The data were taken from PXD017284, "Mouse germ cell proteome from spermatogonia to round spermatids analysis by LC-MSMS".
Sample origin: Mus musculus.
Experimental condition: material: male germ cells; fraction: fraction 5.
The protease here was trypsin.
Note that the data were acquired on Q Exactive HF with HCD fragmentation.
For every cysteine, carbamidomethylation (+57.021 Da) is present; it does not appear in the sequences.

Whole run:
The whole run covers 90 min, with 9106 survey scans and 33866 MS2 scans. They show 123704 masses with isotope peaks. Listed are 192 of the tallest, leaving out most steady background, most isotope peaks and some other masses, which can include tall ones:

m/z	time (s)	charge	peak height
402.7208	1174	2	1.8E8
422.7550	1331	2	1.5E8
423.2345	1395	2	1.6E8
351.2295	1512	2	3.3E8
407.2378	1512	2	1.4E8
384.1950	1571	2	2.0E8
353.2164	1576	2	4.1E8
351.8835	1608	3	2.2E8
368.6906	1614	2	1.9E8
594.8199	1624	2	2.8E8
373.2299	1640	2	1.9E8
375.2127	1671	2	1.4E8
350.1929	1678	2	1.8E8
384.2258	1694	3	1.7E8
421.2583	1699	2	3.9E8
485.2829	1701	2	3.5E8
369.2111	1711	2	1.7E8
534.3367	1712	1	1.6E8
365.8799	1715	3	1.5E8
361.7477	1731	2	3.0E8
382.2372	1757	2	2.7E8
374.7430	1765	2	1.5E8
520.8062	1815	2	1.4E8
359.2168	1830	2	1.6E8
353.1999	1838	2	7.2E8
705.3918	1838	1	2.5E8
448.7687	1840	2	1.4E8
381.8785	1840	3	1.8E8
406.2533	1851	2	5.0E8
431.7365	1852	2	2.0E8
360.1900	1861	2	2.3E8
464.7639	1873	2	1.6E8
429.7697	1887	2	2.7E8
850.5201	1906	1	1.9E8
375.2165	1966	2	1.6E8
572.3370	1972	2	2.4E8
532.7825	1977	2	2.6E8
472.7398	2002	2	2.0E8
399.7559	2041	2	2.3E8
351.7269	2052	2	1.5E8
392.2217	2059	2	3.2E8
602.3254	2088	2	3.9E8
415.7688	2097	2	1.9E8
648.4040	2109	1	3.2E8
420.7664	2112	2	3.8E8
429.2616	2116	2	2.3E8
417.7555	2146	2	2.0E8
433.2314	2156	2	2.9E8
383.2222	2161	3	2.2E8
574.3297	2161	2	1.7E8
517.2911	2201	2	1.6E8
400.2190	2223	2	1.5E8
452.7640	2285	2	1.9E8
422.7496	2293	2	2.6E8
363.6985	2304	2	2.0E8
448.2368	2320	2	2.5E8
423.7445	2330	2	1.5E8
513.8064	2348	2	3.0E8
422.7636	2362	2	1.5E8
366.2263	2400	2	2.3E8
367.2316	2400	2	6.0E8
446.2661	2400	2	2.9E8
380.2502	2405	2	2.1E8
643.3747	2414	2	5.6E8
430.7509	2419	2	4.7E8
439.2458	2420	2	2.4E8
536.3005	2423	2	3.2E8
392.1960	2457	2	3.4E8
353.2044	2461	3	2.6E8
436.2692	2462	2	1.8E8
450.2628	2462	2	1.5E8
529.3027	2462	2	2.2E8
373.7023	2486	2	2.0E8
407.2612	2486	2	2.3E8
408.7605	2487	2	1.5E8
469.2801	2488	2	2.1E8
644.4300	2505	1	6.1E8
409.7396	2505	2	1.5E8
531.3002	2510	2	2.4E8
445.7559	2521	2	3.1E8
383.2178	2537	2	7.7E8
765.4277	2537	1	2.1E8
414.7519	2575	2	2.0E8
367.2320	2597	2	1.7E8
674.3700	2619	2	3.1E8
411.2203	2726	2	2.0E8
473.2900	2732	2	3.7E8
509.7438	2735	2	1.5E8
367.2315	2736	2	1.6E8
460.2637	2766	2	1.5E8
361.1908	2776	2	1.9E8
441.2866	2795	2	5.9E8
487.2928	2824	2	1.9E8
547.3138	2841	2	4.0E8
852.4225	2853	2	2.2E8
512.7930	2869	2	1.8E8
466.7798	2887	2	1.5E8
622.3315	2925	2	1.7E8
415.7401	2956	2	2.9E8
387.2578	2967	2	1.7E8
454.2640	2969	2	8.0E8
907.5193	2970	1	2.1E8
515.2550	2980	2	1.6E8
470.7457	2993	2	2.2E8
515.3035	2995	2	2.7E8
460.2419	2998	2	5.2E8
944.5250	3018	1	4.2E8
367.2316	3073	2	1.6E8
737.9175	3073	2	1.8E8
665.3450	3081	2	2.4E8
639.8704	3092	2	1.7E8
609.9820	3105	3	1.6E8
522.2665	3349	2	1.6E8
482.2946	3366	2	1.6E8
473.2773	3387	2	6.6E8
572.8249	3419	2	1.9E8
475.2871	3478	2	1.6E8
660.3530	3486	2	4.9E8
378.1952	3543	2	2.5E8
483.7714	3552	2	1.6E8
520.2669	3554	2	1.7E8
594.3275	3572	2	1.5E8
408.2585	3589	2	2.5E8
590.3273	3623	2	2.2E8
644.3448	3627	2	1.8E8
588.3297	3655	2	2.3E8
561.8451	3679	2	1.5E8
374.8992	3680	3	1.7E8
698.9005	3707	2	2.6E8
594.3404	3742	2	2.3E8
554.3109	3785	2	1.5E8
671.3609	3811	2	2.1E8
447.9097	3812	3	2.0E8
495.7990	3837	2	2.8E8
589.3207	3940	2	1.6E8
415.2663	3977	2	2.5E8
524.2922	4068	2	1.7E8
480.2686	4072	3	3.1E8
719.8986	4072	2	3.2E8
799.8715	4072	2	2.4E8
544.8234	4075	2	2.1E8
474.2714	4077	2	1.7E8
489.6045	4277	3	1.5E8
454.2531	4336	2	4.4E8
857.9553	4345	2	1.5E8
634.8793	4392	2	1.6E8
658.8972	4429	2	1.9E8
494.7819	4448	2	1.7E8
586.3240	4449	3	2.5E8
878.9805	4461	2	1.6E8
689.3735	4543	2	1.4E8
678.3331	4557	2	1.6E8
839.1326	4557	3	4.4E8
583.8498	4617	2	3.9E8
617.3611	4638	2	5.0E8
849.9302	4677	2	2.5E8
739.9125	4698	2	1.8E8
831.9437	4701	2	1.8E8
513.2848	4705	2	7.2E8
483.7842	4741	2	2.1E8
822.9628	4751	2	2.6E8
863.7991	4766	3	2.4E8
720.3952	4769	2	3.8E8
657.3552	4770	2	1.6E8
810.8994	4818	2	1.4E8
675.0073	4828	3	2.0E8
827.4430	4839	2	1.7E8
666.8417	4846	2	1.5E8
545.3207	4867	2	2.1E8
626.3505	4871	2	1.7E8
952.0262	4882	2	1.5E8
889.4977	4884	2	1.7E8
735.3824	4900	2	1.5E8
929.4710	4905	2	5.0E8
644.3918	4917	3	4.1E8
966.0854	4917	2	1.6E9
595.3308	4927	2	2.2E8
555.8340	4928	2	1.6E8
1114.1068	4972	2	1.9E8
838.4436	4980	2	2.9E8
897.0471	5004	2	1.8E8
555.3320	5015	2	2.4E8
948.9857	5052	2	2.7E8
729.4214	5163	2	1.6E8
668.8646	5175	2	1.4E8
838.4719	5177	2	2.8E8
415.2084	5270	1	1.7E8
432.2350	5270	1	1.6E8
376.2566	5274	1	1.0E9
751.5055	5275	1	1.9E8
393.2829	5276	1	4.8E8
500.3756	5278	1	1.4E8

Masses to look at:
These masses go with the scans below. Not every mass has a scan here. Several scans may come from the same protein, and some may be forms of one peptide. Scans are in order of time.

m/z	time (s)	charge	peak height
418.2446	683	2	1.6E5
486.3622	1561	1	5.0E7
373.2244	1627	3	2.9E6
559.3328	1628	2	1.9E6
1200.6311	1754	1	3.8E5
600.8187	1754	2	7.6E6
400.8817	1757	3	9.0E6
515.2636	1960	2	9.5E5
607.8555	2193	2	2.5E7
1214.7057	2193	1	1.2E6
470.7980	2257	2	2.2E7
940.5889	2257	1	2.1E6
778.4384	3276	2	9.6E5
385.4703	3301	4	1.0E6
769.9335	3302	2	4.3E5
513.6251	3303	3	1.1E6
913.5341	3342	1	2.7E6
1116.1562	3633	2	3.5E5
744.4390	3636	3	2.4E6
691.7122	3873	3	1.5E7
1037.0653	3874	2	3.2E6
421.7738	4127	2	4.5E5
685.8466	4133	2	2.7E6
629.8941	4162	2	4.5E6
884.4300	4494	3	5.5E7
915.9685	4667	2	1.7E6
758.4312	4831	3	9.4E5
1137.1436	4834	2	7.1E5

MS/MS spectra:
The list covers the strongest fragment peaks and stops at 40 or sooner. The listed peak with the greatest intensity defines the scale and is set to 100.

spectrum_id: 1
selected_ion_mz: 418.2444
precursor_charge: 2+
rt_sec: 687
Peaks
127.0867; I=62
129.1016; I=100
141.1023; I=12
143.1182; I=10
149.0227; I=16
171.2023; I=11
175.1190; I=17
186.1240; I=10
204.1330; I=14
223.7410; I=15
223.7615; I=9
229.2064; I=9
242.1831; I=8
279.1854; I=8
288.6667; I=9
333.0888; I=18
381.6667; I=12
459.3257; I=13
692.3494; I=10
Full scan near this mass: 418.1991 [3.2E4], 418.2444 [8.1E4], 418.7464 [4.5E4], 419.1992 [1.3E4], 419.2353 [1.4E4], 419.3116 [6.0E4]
Proposed peptide: no confident match

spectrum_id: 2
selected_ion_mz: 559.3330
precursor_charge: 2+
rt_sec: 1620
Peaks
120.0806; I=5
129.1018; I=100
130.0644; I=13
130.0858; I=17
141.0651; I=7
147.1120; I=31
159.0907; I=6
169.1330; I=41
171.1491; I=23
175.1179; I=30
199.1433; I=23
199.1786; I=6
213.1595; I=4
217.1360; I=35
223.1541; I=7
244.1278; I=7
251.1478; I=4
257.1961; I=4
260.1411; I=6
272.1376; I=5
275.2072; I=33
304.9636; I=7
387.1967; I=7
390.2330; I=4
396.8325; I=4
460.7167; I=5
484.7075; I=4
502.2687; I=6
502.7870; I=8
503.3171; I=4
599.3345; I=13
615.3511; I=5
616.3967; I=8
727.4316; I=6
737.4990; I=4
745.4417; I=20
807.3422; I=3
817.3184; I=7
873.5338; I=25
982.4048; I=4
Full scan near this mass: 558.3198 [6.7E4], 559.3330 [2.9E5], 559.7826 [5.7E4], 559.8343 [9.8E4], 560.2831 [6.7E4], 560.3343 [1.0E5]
Proposed peptide: LMKEILDKK (confidence 99%)
Ions assigned:
y1-H2O 129.1018
y1-NH3 130.0858
y1 147.1120
a2 217.1360
y2-H2O 257.1961
y2 275.2072
y3 390.2330
b4 502.2687
y8++ 502.7870
y4 503.3171
b5 615.3511
y5 616.3967
y6-H2O 727.4316
y6 745.4417
y7 873.5338

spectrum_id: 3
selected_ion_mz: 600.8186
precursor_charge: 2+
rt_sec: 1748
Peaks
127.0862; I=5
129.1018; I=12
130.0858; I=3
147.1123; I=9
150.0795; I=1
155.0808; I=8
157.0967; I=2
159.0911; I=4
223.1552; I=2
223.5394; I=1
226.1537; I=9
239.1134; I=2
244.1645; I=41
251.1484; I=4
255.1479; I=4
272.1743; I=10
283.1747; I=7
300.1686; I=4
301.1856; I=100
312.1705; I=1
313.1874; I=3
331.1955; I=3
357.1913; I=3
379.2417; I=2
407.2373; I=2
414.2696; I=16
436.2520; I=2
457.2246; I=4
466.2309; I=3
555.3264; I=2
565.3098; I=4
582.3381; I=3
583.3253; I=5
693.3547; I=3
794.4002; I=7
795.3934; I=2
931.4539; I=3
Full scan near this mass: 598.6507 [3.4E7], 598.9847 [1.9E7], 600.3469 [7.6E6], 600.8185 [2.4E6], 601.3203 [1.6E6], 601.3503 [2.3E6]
Proposed peptide: GVLHTFSQSPK (confidence 99%)
Ions assigned:
a2 129.1018
y1-NH3 130.0858
y1 147.1123
b2 157.0967
y2-H2O 226.1537
y2 244.1645
y3-H2O 313.1874
y3 331.1955
a4 379.2417
b4 407.2373
y8-H2O++ 457.2246
y8++ 466.2309
y6 693.3547
y7 794.4002
y8 931.4539

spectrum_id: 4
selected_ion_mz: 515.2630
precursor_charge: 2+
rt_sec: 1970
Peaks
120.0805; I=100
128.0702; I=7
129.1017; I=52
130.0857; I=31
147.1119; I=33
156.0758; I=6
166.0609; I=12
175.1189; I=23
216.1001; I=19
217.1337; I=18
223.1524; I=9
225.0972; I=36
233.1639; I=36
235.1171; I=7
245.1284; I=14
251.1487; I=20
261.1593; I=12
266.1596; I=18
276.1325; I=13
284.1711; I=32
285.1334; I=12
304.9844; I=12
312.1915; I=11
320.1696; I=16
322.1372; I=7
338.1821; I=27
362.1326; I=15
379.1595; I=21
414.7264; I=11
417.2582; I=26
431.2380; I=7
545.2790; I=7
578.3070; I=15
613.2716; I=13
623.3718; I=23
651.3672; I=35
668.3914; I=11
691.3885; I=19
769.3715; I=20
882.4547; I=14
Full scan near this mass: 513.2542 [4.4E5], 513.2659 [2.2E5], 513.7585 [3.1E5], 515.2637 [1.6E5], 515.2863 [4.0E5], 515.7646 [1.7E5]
Proposed peptide: none found

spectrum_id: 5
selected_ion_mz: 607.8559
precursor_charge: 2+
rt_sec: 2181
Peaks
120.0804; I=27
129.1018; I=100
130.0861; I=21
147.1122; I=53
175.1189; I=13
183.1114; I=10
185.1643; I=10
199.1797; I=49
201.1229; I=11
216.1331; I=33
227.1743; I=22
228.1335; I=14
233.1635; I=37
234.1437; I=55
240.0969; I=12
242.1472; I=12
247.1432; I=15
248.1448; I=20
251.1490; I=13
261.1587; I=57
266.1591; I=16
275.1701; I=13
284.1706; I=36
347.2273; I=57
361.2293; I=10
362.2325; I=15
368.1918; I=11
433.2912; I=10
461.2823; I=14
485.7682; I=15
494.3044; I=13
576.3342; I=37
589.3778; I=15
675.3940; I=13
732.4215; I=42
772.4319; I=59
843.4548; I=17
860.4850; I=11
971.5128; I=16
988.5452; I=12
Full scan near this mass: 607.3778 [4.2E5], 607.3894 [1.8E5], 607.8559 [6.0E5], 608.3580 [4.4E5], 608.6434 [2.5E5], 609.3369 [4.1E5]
Proposed peptide: LLQQGVGTASIK (confidence 98%)
Ions assigned:
y1-H2O 129.1018
y1-NH3 130.0861
y1 147.1122
a2 199.1797
b2 227.1743
y3 347.2273
y10-H2O++ 485.7682
y6 576.3342
y7 675.3940
y8 732.4215
y9-NH3 843.4548
y9 860.4850
y10-NH3 971.5128
y10 988.5452

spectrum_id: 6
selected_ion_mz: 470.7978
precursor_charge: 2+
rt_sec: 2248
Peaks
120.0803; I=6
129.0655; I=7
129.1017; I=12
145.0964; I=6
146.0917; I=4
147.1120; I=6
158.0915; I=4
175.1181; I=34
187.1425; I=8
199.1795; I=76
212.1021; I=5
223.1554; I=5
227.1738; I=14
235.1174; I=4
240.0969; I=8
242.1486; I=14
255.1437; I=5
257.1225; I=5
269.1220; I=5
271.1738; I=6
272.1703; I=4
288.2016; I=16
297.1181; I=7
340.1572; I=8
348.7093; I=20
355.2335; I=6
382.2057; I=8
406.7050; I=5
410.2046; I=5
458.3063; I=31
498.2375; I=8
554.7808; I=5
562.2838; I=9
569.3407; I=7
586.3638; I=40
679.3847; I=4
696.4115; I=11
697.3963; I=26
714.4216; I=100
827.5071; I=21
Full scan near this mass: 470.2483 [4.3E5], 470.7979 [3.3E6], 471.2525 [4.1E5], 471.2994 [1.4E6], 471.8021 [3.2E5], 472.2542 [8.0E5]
Proposed peptide: IIQQGLIR (confidence 99%)
Ions assigned:
y1-NH3 158.0915
y1 175.1181
a2 199.1795
b2 227.1738
internal IQ 242.1486
internal QQ 257.1225
y2-NH3 271.1738
y2 288.2016
b3 355.2335
y4 458.3063
y5-NH3 569.3407
y5 586.3638
y6-NH3 697.3963
y6 714.4216
y7 827.5071

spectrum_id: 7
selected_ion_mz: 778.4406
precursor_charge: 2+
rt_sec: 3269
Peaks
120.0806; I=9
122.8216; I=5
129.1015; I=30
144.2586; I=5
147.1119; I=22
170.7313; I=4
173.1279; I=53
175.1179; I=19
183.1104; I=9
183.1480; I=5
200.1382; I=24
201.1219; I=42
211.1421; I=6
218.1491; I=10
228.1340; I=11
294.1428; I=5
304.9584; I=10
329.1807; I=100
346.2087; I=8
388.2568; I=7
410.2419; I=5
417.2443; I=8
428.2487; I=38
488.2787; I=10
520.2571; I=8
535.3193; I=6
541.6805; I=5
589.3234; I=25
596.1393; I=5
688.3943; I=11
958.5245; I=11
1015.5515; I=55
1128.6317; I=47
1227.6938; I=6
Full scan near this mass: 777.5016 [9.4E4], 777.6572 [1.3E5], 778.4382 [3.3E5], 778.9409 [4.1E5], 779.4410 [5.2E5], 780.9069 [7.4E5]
Proposed peptide: SLQVIGGNVVTAAQAK (confidence 99%)
Ions assigned:
y1-H2O 129.1015
y1 147.1119
a2 173.1279
b2-H2O 183.1104
y2-H2O 200.1382
b2 201.1219
y2 218.1491
internal QV 228.1340
b3 329.1807
y3 346.2087
b4-H2O 410.2419
y4 417.2443
b4 428.2487
y5 488.2787
y6 589.3234
y7 688.3943
y10 958.5245
y11 1015.5515
y12 1128.6317
y13 1227.6938

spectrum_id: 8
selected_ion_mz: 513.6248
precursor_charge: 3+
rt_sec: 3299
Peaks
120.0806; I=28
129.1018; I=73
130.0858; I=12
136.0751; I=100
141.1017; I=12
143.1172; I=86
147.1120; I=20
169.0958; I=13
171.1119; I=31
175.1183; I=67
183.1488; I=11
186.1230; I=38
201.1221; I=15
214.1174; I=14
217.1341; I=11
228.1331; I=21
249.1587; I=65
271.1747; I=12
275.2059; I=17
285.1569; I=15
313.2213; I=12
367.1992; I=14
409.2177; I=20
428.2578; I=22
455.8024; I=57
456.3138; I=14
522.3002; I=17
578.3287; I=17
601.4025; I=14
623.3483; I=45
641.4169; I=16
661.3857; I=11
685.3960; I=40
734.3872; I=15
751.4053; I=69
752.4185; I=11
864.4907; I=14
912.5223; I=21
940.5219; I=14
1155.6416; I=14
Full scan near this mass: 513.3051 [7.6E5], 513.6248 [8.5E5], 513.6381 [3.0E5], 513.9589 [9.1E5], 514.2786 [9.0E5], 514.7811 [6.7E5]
Proposed peptide: AVNVPFHLALSDKK (confidence 90%)
Ions assigned:
imm(F) 120.0806
y1-H2O 129.1018
y1-NH3 130.0858
a2 143.1172
y1 147.1120
b2 171.1119
y2 275.2059
b3 285.1569
b4-NH3 367.1992
y10++ 578.3287
y6 661.3857
y10 1155.6416

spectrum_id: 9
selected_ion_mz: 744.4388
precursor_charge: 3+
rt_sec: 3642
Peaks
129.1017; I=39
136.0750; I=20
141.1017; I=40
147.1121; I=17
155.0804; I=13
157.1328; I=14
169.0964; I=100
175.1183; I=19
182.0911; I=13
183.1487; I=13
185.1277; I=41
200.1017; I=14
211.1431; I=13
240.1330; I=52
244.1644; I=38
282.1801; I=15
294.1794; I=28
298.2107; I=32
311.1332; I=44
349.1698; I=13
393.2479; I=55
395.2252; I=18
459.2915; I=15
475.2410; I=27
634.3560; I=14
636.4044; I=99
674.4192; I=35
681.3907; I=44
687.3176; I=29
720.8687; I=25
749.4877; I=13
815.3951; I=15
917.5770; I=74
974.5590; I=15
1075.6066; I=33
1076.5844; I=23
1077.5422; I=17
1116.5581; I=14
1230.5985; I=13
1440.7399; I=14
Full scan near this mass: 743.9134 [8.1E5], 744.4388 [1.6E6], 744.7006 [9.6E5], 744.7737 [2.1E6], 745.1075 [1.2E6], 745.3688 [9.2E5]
Proposed peptide: LKAEPAAPPVTPAAPALPPVVPK (confidence 90%)
Ions assigned:
y1-H2O 129.1017
y1 147.1121
internal PAA 240.1330
y2 244.1644
internal PAL 282.1801
internal PPV 294.1794
internal PPVV 393.2479
internal PPVT 395.2252
y9++ 459.2915
y6 636.4044
b7 681.3907
y7 749.4877
y9 917.5770
b10 974.5590
b11 1075.6066
Looks chimeric with: QAQYLGMPINGPFKPDHYR (3+), giving y1 175.1183, b2 200.1017, y3 475.2410, y5 687.3176, y9 1116.5581, y10 1230.5985

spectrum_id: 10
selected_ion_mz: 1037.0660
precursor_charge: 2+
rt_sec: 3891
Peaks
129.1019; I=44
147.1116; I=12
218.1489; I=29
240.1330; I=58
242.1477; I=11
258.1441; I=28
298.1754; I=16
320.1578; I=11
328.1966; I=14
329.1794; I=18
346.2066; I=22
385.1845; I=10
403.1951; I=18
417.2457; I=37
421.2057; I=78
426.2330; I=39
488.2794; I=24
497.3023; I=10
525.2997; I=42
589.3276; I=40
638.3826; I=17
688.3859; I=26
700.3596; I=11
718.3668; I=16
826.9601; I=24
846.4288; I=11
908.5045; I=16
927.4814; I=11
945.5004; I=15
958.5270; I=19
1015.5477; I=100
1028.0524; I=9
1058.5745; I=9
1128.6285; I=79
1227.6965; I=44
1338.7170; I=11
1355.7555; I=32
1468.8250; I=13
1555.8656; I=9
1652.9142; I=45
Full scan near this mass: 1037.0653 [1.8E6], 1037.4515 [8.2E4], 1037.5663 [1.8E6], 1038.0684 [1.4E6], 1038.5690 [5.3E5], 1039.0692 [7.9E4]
Against scan 7, this peptide measures about 517.25 Da heavier. The peaks in common include scan 7's y4, y5, y6, y7, y10, y11, y12 and y13. Shifted by that mass: scan 7's b2 to 718.3668 (b6 here), b3 to 846.4288 (b7 here), b4 to 945.5004 (b8 here).
Proposed peptide: EKYPSLQVIGGNVVTAAQAK (confidence 99%)
Ions assigned:
y1-H2O 129.1019
y1 147.1116
y2 218.1489
b2-H2O 240.1330
internal LQ 242.1477
b2 258.1441
internal PSL 298.1754
y3-H2O 328.1966
y3-NH3 329.1794
y3 346.2066
b3-H2O 403.1951
y4 417.2457
b3 421.2057
internal PSLQ 426.2330
y5 488.2794
internal PSLQV 525.2997
y6 589.3276
internal PSLQVI 638.3826
y7 688.3859
b6-H2O 700.3596
b6 718.3668
y17++ 826.9601
b7 846.4288
y18++ 908.5045
b8-H2O 927.4814
b8 945.5004
y10 958.5270
y11 1015.5477
parent-H2O++ 1028.0524
b9 1058.5745
y12 1128.6285
y13 1227.6965
y14-NH3 1338.7170
y14 1355.7555
y15 1468.8250
y16 1555.8656
y17 1652.9142

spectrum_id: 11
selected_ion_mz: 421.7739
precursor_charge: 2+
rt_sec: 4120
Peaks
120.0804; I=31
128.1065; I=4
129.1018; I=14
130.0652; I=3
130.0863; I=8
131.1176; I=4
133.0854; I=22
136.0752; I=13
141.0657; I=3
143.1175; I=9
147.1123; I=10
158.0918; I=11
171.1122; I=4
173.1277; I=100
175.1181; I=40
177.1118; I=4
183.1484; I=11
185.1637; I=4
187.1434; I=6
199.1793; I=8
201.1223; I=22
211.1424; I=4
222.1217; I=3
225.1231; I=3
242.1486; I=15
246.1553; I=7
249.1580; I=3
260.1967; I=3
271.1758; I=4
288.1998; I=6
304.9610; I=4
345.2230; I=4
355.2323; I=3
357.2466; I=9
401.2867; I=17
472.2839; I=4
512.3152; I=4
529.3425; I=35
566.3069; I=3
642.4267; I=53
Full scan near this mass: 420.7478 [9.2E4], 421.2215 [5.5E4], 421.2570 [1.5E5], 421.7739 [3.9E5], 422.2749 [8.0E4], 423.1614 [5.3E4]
Proposed peptide: no reliable match

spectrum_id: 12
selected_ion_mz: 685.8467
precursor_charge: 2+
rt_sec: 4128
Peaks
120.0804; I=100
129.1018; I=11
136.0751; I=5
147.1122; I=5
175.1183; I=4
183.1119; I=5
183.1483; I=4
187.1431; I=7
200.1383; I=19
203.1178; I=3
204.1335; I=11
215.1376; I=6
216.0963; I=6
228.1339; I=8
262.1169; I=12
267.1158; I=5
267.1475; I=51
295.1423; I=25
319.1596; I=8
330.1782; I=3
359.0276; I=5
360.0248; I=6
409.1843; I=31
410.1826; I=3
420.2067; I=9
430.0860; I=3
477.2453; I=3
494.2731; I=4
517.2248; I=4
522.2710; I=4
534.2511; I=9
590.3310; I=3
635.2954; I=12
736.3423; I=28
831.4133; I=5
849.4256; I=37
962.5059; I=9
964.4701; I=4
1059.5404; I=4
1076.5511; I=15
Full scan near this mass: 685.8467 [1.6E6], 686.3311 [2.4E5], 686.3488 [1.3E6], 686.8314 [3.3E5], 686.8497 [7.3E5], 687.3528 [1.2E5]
Proposed peptide: FFNILTTNTDGK (confidence 99%)
Ions assigned:
imm(F) 120.0804
y1-H2O 129.1018
y1 147.1122
internal LT-CO 187.1431
internal NI-CO 200.1383
y2 204.1335
internal LT 215.1376
internal TN 216.0963
internal NI 228.1339
internal FN 262.1169
a2 267.1475
b2 295.1423
y3 319.1596
b3 409.1843
y4 420.2067
a4 494.2731
y5-NH3 517.2248
b4 522.2710
y5 534.2511
y6 635.2954
y7 736.3423
y8-H2O 831.4133
y8 849.4256
y9 962.5059
y10 1076.5511

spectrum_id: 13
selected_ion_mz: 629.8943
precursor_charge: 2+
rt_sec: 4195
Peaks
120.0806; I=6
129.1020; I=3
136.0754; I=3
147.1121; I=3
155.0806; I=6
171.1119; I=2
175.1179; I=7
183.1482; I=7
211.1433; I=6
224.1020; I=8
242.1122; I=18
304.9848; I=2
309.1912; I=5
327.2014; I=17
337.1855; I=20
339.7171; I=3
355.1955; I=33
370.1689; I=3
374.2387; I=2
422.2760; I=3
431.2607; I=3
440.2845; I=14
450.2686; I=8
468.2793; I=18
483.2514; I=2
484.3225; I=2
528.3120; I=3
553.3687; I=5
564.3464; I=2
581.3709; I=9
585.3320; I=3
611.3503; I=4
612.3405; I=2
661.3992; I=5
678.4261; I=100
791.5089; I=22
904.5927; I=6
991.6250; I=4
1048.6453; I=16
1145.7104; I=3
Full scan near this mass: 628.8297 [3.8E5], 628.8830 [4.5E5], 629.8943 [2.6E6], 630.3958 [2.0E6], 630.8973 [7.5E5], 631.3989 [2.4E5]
Proposed peptide: IPGSIIPPPLVR (confidence 99%)
Ions assigned:
internal PG 155.0806
y1 175.1179
a2 183.1482
b2 211.1433
internal PGS-H2O 224.1020
internal PGS 242.1122
a4 327.2014
b4-H2O 337.1855
y6++ 339.7171
b4 355.1955
a5 440.2845
b5-H2O 450.2686
b5 468.2793
y4 484.3225
y5-NH3 564.3464
y6-NH3 661.3992
y7 791.5089
y8 904.5927
y9 991.6250
y10 1048.6453

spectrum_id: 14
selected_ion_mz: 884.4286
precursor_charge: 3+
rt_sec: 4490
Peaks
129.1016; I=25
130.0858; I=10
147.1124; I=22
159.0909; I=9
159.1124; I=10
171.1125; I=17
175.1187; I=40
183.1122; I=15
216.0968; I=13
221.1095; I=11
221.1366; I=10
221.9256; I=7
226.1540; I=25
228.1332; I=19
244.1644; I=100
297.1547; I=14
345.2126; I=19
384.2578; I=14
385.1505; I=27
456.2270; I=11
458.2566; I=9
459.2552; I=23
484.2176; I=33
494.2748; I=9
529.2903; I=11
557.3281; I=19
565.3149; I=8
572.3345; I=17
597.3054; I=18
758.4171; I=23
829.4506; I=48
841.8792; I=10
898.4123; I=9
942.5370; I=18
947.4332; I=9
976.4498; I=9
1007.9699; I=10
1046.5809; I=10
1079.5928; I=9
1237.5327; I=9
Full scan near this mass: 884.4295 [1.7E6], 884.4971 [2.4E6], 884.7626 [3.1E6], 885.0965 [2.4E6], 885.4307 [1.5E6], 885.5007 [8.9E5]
Proposed peptide: HLLPPSGAAAAAAAAAACTAASTSYYGR with an M+3 precursor (confidence 25%) or GLYSDAELQQCLAAAQAASQHIFR with an M+3 precursor (confidence 10%)
Ions assigned (first sequence):
y1 175.1187
b10++ 458.2566
b12++ 529.2903

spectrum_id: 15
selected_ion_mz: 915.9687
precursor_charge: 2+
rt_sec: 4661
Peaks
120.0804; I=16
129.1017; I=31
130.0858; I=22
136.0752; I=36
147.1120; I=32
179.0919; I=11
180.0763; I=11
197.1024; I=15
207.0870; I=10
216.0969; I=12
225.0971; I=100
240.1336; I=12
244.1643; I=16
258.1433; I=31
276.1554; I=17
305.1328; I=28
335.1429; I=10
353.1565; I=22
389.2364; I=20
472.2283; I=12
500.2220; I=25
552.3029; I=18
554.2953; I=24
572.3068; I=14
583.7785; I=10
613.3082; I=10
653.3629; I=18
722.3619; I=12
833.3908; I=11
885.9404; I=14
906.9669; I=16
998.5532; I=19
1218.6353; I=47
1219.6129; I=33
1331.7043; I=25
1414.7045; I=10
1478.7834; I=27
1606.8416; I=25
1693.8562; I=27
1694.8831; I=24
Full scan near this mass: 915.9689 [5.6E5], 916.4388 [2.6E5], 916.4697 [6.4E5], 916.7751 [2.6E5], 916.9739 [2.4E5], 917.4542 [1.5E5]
Proposed peptide: unknown

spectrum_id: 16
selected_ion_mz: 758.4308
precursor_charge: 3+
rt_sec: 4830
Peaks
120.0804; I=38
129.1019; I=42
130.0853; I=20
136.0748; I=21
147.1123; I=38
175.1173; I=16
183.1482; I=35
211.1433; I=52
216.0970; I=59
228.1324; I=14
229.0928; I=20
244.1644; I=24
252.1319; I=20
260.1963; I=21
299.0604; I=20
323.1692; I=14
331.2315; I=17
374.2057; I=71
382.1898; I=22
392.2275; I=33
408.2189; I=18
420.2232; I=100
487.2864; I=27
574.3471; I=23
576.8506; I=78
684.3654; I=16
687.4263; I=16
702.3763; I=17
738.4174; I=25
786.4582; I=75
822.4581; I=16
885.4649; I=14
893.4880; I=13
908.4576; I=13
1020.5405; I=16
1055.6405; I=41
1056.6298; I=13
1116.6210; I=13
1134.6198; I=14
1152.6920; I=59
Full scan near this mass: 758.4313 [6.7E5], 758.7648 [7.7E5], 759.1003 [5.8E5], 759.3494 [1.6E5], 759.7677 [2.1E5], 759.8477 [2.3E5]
Proposed peptide: SQPLYLPPGPAPPSALLSGVALK (confidence 90%)
Ions assigned:
y1-H2O 129.1019
y1-NH3 130.0853
imm(Y) 136.0748
y1 147.1123
internal PL-CO 183.1482
internal PL 211.1433
b2 216.0970
internal GVA 228.1324
y5++ 244.1644
internal PPG 252.1319
y2 260.1963
internal PGPA 323.1692
y3 331.2315
internal PLY 374.2057
b4-H2O 408.2189
internal PPGPA 420.2232
internal PLYL 487.2864
y6 574.3471
y12++ 576.8506
b6-H2O 684.3654
b6 702.3763
y17++ 786.4582
y11 1055.6405
y12 1152.6920

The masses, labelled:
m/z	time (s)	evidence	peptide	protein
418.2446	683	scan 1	unknown	-
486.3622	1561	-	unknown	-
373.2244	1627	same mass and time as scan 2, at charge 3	LMKEILDKK	Hsp90ab1
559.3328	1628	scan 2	LMKEILDKK	Hsp90ab1
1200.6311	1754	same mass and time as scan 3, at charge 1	GVLHTFSQSPK	Gatad2a
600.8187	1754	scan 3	GVLHTFSQSPK	Gatad2a
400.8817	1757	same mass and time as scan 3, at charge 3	GVLHTFSQSPK	Gatad2a
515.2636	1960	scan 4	unknown	-
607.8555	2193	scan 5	LLQQGVGTASIK	Gatad2a
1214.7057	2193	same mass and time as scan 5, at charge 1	LLQQGVGTASIK	Gatad2a
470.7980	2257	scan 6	IIQQGLIR	Gatad2a
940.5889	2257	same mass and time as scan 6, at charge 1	IIQQGLIR	Gatad2a
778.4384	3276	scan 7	SLQVIGGNVVTAAQAK	Impdh2
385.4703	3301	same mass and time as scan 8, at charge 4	AVNVPFHLALSDKK	Rab3gap2
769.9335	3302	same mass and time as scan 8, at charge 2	AVNVPFHLALSDKK	Rab3gap2
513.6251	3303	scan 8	AVNVPFHLALSDKK	Rab3gap2
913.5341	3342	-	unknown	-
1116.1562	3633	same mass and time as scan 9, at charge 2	LKAEPAAPPVTPAAPALPPVVPK	Prrc2a
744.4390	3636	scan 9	LKAEPAAPPVTPAAPALPPVVPK	Prrc2a
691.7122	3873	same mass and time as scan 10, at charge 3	EKYPSLQVIGGNVVTAAQAK	Impdh2
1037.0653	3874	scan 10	EKYPSLQVIGGNVVTAAQAK	Impdh2
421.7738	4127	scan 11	unknown	-
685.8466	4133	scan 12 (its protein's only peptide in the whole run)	FFNILTTNTDGK	Ggh (rests on one peptide)
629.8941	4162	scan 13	IPGSIIPPPLVR	Gatad2a
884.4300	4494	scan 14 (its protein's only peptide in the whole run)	HLLPPSGAAAAAAAAAACTAASTSYYGR with an M+3 precursor (only a guess)	RNA-binding protein 14 (F7BGR7), if the peptide is right (rests on one peptide)
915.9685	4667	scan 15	unknown	-
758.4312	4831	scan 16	SQPLYLPPGPAPPSALLSGVALK	Prrc2a
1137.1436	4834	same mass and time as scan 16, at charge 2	SQPLYLPPGPAPPSALLSGVALK	Prrc2a

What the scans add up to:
- Scans 3, 5, 6 and 13: 4 peptides of Transcriptional repressor p66 alpha (Gatad2a, Q8CHY6). These scans cover residues 210-221, 281-288, 474-485 and 537-547 of its 629 residues.
- Scans 7 and 10: 2 peptides of Inosine-5'-monophosphate dehydrogenase 2 (Impdh2, P24547). These scans cover residues 292-311 of its 514 residues.
- Scans 9 and 16: 2 peptides of Protein PRRC2A (Prrc2a, Q7TSC1). These scans cover residues 502-524 and 1877-1899 of its 2158 residues.